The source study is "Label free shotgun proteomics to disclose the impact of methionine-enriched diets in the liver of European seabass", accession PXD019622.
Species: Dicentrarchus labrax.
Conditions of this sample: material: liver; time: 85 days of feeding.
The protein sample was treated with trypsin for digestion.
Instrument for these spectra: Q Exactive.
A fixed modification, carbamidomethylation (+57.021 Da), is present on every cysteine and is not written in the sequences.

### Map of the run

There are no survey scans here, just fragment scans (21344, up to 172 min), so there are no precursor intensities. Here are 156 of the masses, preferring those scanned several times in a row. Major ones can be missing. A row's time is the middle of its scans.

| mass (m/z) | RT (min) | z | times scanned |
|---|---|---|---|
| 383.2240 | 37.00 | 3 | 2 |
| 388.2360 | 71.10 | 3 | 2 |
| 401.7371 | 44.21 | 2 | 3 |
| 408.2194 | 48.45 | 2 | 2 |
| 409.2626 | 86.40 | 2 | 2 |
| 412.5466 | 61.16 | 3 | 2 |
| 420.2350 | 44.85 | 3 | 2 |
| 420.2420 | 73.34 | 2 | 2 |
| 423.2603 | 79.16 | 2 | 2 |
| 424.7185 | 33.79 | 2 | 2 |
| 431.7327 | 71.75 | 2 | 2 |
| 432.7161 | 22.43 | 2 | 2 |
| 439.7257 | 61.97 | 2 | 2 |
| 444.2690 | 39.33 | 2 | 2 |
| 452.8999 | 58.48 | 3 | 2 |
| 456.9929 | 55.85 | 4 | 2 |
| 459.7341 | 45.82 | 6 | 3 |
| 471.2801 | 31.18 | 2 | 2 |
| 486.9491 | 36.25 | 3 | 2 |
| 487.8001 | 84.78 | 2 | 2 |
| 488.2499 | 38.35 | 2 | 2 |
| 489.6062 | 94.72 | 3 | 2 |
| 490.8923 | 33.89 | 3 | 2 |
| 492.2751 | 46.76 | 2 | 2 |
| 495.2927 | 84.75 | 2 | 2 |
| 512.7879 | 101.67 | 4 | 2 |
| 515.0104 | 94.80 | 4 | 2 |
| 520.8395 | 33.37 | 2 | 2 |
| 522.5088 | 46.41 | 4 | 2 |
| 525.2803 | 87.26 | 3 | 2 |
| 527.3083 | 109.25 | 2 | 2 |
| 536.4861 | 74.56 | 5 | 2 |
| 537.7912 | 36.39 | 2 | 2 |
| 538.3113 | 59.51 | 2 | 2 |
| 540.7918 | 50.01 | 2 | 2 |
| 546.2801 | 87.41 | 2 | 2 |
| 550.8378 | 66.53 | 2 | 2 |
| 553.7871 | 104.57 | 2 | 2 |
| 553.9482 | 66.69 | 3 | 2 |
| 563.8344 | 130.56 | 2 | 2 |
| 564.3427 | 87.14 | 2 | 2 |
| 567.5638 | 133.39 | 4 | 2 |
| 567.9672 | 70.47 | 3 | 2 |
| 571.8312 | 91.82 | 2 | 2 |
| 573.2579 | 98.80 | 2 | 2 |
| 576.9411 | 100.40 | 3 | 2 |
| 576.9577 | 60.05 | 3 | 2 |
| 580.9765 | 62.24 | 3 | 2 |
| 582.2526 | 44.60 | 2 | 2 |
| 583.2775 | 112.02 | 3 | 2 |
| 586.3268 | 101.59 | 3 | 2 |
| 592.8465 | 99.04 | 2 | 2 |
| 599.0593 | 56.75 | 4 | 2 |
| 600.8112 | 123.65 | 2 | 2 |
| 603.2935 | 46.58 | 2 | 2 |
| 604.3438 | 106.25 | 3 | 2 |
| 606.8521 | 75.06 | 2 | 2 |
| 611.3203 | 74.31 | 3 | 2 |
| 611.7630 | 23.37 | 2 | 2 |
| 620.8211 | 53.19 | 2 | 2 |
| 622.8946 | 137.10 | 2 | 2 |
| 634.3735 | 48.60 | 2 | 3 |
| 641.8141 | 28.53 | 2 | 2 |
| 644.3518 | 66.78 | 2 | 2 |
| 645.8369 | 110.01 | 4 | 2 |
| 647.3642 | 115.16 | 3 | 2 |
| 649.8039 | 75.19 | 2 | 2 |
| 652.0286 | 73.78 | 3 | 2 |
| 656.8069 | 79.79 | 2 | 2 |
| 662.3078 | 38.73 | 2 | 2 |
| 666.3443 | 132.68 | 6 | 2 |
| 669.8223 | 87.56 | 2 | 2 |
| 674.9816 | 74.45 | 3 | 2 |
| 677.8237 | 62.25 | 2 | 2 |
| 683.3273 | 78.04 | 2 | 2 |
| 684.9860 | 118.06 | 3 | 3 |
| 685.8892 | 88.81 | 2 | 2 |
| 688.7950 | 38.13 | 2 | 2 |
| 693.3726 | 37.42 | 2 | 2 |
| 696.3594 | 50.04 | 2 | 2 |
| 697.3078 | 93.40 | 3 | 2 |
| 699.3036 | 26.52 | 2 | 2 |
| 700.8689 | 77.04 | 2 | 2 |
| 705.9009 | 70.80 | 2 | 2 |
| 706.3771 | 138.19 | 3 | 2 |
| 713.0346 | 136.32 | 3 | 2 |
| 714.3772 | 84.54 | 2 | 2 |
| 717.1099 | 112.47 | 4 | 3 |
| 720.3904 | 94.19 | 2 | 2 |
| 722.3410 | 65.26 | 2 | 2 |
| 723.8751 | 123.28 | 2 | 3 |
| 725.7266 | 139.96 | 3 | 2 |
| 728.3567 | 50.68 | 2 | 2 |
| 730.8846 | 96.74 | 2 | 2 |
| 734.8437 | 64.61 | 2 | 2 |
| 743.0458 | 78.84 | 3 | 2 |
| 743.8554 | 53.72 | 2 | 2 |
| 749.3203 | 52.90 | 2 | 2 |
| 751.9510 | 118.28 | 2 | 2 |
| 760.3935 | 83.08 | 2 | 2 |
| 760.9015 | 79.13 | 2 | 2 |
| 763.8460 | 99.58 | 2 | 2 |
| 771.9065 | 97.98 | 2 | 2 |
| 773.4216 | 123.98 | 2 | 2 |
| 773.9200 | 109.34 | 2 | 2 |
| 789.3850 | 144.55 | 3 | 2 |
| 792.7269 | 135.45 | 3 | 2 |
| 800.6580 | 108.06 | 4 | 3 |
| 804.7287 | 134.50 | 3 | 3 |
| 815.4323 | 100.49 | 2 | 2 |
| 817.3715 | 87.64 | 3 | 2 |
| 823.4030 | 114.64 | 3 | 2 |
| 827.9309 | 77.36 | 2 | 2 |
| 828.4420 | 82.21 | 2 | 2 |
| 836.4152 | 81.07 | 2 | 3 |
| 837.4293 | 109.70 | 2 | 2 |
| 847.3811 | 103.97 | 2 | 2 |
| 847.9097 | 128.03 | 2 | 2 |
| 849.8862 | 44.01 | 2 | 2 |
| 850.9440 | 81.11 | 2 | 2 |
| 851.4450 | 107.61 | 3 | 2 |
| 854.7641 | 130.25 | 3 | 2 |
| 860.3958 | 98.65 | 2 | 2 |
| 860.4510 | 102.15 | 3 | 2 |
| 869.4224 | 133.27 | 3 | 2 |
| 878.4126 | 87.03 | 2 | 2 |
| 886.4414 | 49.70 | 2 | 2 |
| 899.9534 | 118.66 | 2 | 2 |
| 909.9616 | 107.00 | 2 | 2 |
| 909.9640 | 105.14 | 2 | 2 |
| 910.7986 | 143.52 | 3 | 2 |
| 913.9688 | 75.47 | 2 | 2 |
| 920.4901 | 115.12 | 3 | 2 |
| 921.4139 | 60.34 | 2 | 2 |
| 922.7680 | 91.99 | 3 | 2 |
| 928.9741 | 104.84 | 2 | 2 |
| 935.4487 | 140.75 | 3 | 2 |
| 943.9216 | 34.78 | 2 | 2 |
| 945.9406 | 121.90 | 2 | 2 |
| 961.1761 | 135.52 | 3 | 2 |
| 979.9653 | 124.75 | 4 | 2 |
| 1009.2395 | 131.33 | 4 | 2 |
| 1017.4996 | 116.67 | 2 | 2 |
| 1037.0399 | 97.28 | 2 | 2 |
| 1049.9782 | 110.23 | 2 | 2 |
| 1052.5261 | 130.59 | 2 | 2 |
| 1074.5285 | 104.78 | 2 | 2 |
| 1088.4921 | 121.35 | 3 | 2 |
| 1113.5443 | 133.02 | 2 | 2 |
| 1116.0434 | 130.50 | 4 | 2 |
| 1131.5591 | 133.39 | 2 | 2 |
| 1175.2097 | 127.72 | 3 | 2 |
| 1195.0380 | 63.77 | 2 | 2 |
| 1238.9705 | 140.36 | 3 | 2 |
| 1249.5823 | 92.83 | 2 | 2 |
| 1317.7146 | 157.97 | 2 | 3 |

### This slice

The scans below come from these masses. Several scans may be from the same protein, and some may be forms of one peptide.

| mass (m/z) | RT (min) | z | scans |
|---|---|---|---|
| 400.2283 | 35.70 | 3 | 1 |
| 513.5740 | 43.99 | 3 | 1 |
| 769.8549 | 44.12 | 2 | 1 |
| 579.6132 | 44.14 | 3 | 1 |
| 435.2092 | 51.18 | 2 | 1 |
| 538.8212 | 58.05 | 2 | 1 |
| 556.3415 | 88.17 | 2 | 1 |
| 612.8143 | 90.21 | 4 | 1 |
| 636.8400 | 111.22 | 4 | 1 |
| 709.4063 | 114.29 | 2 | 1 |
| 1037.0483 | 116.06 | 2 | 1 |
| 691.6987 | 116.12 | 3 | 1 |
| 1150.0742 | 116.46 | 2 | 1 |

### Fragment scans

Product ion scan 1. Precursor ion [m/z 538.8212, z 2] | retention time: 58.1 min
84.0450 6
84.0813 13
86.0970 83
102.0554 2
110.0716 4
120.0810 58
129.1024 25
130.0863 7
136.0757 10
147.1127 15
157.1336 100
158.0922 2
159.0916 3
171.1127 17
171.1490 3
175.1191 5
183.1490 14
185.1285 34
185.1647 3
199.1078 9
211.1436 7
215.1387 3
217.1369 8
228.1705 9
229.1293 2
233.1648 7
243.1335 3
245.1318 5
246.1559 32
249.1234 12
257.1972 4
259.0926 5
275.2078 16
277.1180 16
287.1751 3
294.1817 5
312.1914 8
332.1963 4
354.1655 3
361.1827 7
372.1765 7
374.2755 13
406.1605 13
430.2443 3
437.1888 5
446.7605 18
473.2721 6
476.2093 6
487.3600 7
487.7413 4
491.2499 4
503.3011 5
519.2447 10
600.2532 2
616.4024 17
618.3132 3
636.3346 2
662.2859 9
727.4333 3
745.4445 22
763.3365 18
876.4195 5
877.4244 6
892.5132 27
Ranked matches:
- ALFEEIVKK [99%]
From: Adenosine kinase (A0A8C4DC40)
Fragment matches:
84.0450 immonium E-H2O
84.0813 immonium K-NH3
86.0970 immonium L/I
102.0554 immonium E
120.0810 immonium F
129.1024 y1-H2O
130.0863 y1-NH3
147.1127 y1
157.1336 a2
185.1285 b2
215.1387 internal EI-CO
228.1705 internal VK
243.1335 internal EI
249.1234 internal FE-CO
257.1972 y2-H2O
259.0926 internal EE
275.2078 y2
277.1180 internal FE
332.1963 b3
354.1655 internal EEI-H2O
372.1765 internal EEI
374.2755 y3
406.1605 internal FEE
446.7605 y7^2
487.3600 y4
503.3011 y8^2
519.2447 internal LFEE
616.4024 y5
727.4333 y6-H2O
745.4445 y6
892.5132 y7

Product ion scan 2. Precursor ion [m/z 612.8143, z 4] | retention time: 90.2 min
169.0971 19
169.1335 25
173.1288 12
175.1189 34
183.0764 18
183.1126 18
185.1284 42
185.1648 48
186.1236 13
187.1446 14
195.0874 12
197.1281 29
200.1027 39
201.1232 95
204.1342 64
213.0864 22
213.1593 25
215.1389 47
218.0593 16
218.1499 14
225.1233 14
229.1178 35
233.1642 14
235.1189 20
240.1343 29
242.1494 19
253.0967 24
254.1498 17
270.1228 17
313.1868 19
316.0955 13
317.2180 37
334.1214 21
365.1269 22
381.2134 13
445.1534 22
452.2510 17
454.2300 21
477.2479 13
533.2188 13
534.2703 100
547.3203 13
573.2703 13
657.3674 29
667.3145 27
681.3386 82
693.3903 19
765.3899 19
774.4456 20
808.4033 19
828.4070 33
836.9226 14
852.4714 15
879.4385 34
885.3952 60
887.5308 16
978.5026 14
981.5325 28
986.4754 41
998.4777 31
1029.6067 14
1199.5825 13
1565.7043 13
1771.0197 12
Ranked matches:
- IAQWM(+15.99)IQKPHNVGTFFGCIGK [98%]
From: Adenosine kinase (A0A8C4DC40)
Fragment matches:
185.1284 b2
186.1236 y2-H2O
204.1342 y2
313.1868 b3
317.2180 y3
365.1269 internal FGC
477.2479 y4
533.2188 internal AQWM(+15.99)
534.2703 y5
681.3386 y6
828.4070 y7
836.9226 y15-NH3^2
986.4754 y9
1199.5825 y11

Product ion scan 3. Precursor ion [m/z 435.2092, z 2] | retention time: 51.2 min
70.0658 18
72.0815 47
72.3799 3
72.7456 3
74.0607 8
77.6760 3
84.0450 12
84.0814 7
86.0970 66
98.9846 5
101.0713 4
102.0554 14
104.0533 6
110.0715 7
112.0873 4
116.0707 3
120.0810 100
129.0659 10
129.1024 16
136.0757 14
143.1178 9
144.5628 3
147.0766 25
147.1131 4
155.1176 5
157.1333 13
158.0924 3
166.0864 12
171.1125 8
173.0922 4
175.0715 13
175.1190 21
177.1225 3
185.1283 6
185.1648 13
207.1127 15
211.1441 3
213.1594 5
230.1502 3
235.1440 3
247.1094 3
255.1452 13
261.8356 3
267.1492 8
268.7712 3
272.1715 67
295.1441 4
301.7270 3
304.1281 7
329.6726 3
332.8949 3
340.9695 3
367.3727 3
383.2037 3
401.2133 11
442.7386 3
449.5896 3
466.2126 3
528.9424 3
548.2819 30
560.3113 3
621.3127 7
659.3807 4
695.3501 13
Ranked matches:
- SSFFEPR [99%]
From: Xanthine dehydrogenase/oxidase (A0A8C4IQP1)
Fragment matches:
70.0658 immonium P
84.0450 immonium E-H2O
102.0554 immonium E
112.0873 immonium R-NH3
120.0810 immonium F
147.0766 a2
158.0924 y1-NH3
175.0715 b2
175.1190 y1
255.1452 y2-NH3
267.1492 internal FF-CO
272.1715 y2
295.1441 internal FF
304.1281 b3-H2O
383.2037 y3-H2O
401.2133 y3
548.2819 y4
695.3501 y5

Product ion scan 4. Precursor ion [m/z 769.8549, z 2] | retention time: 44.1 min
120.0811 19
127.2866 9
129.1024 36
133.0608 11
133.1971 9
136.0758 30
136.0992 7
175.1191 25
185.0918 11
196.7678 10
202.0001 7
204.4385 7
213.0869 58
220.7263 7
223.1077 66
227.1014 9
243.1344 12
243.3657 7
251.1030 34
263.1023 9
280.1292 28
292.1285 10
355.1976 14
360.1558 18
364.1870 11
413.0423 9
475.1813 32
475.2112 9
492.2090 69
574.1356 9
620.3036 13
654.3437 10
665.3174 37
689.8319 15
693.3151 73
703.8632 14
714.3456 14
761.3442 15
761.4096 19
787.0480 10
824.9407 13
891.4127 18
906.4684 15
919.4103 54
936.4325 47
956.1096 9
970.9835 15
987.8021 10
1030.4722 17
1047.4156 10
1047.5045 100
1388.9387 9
Ranked matches:
- RAGCTFPEKPDFN [90%]
From: Adenosine kinase (A0A8C4DC40)
Fragment matches:
120.0811 immonium F
133.0608 y1
263.1023 y2-NH3
280.1292 y2
355.1976 internal PEK
360.1558 internal PDF
475.1813 y4-NH3
492.2090 y4
620.3036 y5
665.3174 a6
693.3151 b6
714.3456 internal PEKPDF
761.3442 parent-NH3^2
891.4127 a8
919.4103 b8
1030.4722 b9-NH3
1047.5045 b9

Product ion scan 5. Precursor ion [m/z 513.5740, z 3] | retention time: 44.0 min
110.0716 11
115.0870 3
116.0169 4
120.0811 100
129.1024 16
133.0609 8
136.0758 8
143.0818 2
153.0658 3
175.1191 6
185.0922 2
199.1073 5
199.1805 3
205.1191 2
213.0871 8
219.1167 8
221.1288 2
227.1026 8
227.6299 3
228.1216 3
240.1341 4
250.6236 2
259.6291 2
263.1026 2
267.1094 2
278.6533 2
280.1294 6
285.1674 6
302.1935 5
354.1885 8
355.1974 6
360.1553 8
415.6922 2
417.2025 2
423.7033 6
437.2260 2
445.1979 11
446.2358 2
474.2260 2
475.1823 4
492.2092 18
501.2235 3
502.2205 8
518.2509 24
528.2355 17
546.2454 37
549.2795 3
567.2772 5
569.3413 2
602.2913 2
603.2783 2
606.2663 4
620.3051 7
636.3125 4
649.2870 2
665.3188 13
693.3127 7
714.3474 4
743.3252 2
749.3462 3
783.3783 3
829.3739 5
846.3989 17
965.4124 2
The same neutral mass as scan 4, in a different charge state and at about the same time. The peaks in common include scan 4's b6, y1, y2, y4 and y5.
Ranked matches:
- RAGCTFPEKPDFN [99%]
From: Adenosine kinase (A0A8C4DC40)
Fragment matches:
120.0811 immonium F
133.0609 y1
185.0922 internal PD-CO
199.1073 internal PE-CO
213.0871 internal PD
227.1026 internal PE
263.1026 y2-NH3
280.1294 y2
285.1674 b3
355.1974 internal PEK
360.1553 internal PDF
417.2025 a4
423.7033 y7^2
445.1979 b4
475.1823 y4-NH3
492.2092 y4
518.2509 a5
528.2355 b5-H2O
546.2454 b5
567.2772 internal PEKPD
602.2913 y5-H2O
603.2783 y5-NH3
620.3051 y5
665.3188 a6
693.3127 b6
714.3474 internal PEKPDF
749.3462 y6
829.3739 y7-NH3
846.3989 y7

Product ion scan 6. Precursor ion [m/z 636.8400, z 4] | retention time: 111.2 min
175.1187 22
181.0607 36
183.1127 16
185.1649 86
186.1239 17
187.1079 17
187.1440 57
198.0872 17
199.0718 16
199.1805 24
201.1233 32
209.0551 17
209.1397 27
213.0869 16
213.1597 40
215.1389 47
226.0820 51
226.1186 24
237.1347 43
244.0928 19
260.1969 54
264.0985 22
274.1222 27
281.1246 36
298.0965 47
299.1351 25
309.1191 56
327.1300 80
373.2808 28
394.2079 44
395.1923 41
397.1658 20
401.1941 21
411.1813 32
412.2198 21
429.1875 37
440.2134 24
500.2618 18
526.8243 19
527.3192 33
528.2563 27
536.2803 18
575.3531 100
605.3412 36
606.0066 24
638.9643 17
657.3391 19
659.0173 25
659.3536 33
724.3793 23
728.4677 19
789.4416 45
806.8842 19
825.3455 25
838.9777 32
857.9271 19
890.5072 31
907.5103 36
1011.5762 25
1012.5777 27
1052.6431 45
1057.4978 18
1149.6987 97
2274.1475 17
Ranked matches:
- ENTLICHVSGFHPPNINIQLLK [90%]
From: Beta-2-microglobulin (b2m, G9BBW4)
Fragment matches:
187.1440 y3^2
226.0820 b2-H2O
244.0928 b2
260.1969 y2
327.1300 b3-H2O
373.2808 y3
397.1658 internal CHV
411.1813 internal ICH
429.1875 internal SGFH
440.2134 b4-H2O
526.8243 y9^2
536.2803 internal PPNIN
575.3531 y10^2
605.3412 y16^3
728.4677 y6
789.4416 y14^2
838.9777 y15^2
907.5103 y16^2
1052.6431 y9
1149.6987 y10

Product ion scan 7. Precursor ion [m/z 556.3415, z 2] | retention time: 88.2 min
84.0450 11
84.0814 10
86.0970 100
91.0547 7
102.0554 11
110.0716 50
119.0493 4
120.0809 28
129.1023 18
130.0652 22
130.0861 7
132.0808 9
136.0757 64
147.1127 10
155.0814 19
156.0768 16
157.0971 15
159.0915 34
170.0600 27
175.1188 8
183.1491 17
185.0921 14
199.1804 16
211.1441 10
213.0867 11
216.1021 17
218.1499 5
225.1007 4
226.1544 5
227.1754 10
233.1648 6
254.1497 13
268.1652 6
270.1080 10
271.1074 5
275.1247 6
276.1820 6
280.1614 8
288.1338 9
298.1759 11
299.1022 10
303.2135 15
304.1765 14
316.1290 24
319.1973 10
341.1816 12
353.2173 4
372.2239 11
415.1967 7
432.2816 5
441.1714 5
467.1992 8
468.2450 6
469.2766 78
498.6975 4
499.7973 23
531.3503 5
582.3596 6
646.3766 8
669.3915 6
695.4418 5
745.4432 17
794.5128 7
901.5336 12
Ranked matches:
- LPGVVDVITAK [99%]
From: Xanthine dehydrogenase/oxidase (A0A8C4IQP1)
Fragment matches:
84.0814 immonium K-NH3
86.0970 immonium L/I
129.1023 y1-H2O
130.0861 y1-NH3
147.1127 y1
183.1491 a2
211.1441 b2
218.1499 y2
254.1497 internal PGV
268.1652 b3
319.1973 y3
353.2173 internal PGVV
432.2816 y4
468.2450 internal PGVVD
499.7973 y10^2
531.3503 y5
646.3766 y6
745.4432 y7
901.5336 y9

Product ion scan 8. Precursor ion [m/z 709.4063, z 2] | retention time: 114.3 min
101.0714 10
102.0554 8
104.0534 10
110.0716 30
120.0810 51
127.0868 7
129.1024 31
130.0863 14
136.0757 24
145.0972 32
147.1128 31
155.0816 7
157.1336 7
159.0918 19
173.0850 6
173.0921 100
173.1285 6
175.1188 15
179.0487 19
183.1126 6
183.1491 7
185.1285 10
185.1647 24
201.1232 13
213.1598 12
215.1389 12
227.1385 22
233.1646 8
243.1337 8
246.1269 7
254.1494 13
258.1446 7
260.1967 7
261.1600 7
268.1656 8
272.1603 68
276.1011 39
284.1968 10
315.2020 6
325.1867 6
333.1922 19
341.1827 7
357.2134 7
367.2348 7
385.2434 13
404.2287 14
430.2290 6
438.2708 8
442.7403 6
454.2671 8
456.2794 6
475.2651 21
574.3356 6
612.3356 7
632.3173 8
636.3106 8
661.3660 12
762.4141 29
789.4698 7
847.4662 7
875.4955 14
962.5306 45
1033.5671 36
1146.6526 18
Ranked matches:
- TAVLASITSVAAWK [99%]
From: Xanthine dehydrogenase/oxidase (A0A8C4IQP1)
Fragment matches:
129.1024 y1-H2O
130.0863 y1-NH3
145.0972 a2
147.1128 y1
155.0816 b2-H2O
157.1336 internal LA-CO
159.0918 immonium W
173.0921 b2
173.1285 internal SI-CO
183.1126 internal SI-H2O
185.1285 internal LA
185.1647 internal VL-CO
201.1232 internal SI
213.1598 internal VL
215.1389 internal IT
254.1494 b3-H2O
258.1446 internal SVA
272.1603 b3
284.1968 internal AVL
333.1922 y2
367.2348 b4-H2O
385.2434 b4
404.2287 y3
438.2708 b5-H2O
456.2794 b5
475.2651 y4
574.3356 y5
661.3660 y6
762.4141 y7
875.4955 y8
962.5306 y9
1033.5671 y10
1146.6526 y11

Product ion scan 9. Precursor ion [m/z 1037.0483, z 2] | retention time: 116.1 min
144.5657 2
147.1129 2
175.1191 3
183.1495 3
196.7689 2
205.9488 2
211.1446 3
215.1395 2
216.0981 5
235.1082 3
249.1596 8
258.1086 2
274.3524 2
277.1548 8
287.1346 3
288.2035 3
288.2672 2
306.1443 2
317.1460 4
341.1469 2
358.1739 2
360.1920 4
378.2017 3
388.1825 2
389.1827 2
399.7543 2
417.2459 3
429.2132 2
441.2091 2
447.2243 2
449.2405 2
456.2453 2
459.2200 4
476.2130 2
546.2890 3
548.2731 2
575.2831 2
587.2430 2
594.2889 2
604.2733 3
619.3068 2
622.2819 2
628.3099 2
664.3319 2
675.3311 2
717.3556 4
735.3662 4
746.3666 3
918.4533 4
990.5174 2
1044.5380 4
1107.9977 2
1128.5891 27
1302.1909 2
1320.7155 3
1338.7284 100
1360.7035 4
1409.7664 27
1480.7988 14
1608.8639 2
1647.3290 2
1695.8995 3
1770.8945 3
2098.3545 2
Ranked matches:
- YLTSQAAPLPLTAAEEELR [99%]
From: Twinfilin-1 (twf1a, A0A8C4GWN9)
Fragment matches:
175.1191 y1
183.1495 internal PL-CO
211.1446 internal PL
215.1395 internal LT
216.0981 internal SQ
249.1596 a2
277.1548 b2
287.1346 internal SQA
288.2035 y2
317.1460 internal TSQ
358.1739 internal SQAA
360.1920 b3-H2O
378.2017 b3
388.1825 internal TSQA
417.2459 y3
447.2243 b4-H2O
546.2890 y4
575.2831 b5-H2O
664.3319 b6
675.3311 y5
717.3556 b7-H2O
735.3662 b7
746.3666 y6
918.4533 y8
1128.5891 y10
1320.7155 y12-H2O
1338.7284 y12
1409.7664 y13
1480.7988 y14
1608.8639 y15
1695.8995 y16

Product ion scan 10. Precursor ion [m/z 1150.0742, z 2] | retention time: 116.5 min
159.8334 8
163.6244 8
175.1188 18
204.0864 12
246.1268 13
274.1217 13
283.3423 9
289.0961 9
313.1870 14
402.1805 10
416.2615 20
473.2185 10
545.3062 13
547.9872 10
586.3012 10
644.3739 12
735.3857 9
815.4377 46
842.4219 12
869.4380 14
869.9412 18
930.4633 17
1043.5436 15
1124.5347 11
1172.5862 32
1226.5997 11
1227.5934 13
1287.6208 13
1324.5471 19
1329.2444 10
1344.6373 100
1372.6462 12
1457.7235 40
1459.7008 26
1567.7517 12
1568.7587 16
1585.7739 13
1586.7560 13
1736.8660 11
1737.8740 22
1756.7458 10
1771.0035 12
Ranked matches:
- LAQCLQQIGDELDGNVELQR [99%]
From: BCL2 associated X, apoptosis regulator a (LOC127355907, A0A8C4H3M6)
Fragment matches:
175.1188 y1
246.1268 internal CL-CO
274.1217 internal CL
289.0961 internal QC
313.1870 b3
402.1805 internal QCL
416.2615 y3
473.2185 b4
545.3062 y4
586.3012 b5
644.3739 y5
815.4377 y7
842.4219 b7
930.4633 y8
1043.5436 y9
1172.5862 y10
1287.6208 y11
1344.6373 y12
1457.7235 y13
1568.7587 y14-NH3
1585.7739 y14

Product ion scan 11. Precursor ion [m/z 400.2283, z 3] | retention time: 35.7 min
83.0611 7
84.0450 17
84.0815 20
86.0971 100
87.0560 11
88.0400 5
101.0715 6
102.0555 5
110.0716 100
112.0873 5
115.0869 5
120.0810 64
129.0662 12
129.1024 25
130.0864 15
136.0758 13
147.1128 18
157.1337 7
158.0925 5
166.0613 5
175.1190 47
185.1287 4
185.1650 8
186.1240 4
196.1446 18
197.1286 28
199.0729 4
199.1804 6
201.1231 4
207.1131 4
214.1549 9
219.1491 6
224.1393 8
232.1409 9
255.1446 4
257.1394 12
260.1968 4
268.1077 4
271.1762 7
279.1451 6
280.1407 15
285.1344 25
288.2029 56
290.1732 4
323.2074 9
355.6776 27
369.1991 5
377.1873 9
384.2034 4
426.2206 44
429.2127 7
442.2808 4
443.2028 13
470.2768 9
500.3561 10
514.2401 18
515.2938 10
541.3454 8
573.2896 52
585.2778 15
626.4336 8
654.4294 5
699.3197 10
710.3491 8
Ranked matches:
- AAHYAANVIIR [99%]
From: Adenosine kinase (A0A8C4DC40)
Fragment matches:
86.0971 immonium L/I
87.0560 immonium N
110.0716 immonium H
112.0873 immonium R-NH3
115.0869 a2
136.0758 immonium Y
158.0925 y1-NH3
175.1190 y1
271.1762 y2-NH3
280.1407 b3
288.2029 y2
443.2028 b4
500.3561 y4
514.2401 b5
585.2778 b6
699.3197 b7

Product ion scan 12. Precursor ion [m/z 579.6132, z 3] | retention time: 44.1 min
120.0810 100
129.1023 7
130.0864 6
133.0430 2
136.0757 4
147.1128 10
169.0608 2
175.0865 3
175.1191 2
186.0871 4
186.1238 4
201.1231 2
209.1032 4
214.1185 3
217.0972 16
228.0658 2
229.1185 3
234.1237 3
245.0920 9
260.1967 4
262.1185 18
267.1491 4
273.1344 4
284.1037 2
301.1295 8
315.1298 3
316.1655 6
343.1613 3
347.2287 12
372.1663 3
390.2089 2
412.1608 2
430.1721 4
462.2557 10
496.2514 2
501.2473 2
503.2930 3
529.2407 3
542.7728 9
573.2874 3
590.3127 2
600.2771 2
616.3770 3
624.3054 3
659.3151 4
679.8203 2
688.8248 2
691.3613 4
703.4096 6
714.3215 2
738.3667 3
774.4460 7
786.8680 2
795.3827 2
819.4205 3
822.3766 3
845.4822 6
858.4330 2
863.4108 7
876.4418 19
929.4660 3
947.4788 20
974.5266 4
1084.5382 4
Ranked matches:
- FNVEYHAGGATQN(+0.98)SIK [99%]
From: Adenosine kinase (A0A8C4DC40)
Fragment matches:
120.0810 immonium F
129.1023 y1-H2O
130.0864 y1-NH3
136.0757 immonium Y
147.1128 y1
186.0871 internal AGG
186.1238 internal NV-CO
201.1231 internal SI
209.1032 internal HA
214.1185 internal NV
229.1185 internal VE
234.1237 a2
245.0920 b2-NH3
260.1967 y2
262.1185 b2
273.1344 internal YH-CO
301.1295 internal YH
343.1613 internal NVE
347.2287 y3
372.1663 internal YHA
412.1608 internal EYH-H2O
430.1721 internal EYH
462.2557 y4
529.2407 internal VEYH
542.7728 y11^2
573.2874 y5-NH3
590.3127 y5
624.3054 y12^2
679.8203 y13-H2O^2
688.8248 y13^2
691.3613 y6
738.3667 y14^2
795.3827 y15^2
819.4205 y8
858.4330 y9-H2O
876.4418 y9
929.4660 y10-H2O
947.4788 y10
1084.5382 y11

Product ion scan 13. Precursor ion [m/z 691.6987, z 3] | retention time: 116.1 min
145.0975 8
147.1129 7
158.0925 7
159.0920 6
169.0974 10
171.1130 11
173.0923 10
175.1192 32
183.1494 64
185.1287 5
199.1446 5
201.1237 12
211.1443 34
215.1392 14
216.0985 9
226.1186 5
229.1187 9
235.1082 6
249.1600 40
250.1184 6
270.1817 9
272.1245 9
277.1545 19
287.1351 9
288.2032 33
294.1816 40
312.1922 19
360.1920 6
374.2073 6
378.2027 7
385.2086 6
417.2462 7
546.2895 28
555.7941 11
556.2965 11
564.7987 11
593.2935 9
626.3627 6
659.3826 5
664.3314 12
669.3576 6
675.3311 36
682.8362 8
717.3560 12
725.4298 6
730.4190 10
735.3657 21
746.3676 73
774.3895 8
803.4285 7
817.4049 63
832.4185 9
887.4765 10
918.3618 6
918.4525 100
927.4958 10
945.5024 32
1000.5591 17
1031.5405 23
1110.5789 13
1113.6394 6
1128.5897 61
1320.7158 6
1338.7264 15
Same neutral mass as scan 9, at another charge and at about the same time. Recurring here: that scan's y2, y3, y4, y5, y6, y8, y10 and y12.
Ranked matches:
- YLTSQAAPLPLTAAEEELR [99%]
From: Twinfilin-1 (twf1a, A0A8C4GWN9)
Fragment matches:
145.0975 internal TA-CO
158.0925 y1-NH3
169.0974 internal AP
173.0923 internal TA
175.1192 y1
183.1494 internal PL-CO
211.1443 internal PL
215.1392 internal LT
216.0985 internal SQ
249.1600 a2
272.1245 internal AAE
277.1545 b2
287.1351 internal SQA
288.2032 y2
294.1816 internal PLT-H2O
312.1922 internal PLT
360.1920 b3-H2O
378.2027 b3
417.2462 y3
546.2895 y4
555.7941 y10-H2O^2
556.2965 y10-H2O^2+i
564.7987 y10^2
593.2935 b5
664.3314 b6
675.3311 y5
717.3560 b7-H2O
735.3657 b7
746.3676 y6
817.4049 y7
832.4185 b8
918.4525 y8
927.4958 b9-H2O
945.5024 b9
1031.5405 y9
1110.5789 y10-H2O
1128.5897 y10
1320.7158 y12-H2O
1338.7264 y12

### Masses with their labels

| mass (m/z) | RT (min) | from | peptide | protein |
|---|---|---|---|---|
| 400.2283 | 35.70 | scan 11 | AAHYAANVIIR | Adenosine kinase (A0A8C4DC40) |
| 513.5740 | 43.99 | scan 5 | RAGCTFPEKPDFN | Adenosine kinase (A0A8C4DC40) |
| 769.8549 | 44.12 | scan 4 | RAGCTFPEKPDFN | Adenosine kinase (A0A8C4DC40) |
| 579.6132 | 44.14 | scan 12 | FNVEYHAGGATQN(+0.98)SIK | Adenosine kinase (A0A8C4DC40) |
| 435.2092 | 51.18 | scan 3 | SSFFEPR | Xanthine dehydrogenase/oxidase (A0A8C4IQP1) |
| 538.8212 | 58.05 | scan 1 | ALFEEIVKK | Adenosine kinase (A0A8C4DC40) |
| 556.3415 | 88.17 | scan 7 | LPGVVDVITAK | Xanthine dehydrogenase/oxidase (A0A8C4IQP1) |
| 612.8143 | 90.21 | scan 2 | IAQWM(+15.99)IQKPHNVGTFFGCIGK | Adenosine kinase (A0A8C4DC40) |
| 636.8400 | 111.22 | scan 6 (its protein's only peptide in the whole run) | ENTLICHVSGFHPPNINIQLLK | b2m (rests on one peptide) |
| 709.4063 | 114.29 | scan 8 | TAVLASITSVAAWK | Xanthine dehydrogenase/oxidase (A0A8C4IQP1) |
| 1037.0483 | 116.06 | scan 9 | YLTSQAAPLPLTAAEEELR | twf1a |
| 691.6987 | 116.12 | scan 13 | YLTSQAAPLPLTAAEEELR | twf1a |
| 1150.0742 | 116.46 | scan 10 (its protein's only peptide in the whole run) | LAQCLQQIGDELDGNVELQR | BCL2 associated X, apoptosis regulator a (A0A8C4H3M6) (rests on one peptide) |

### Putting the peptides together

- Scans 1, 2, 4, 5, 11 and 12: 5 peptides of Adenosine kinase (A0A8C4DC40). These scans cover residues 84-129 and 359-382 of its 382 residues.
- Scans 3, 7 and 8: 3 peptides of Xanthine dehydrogenase/oxidase (A0A8C4IQP1). These scans cover residues 636-646, 715-721 and 815-828 of its 1339 residues.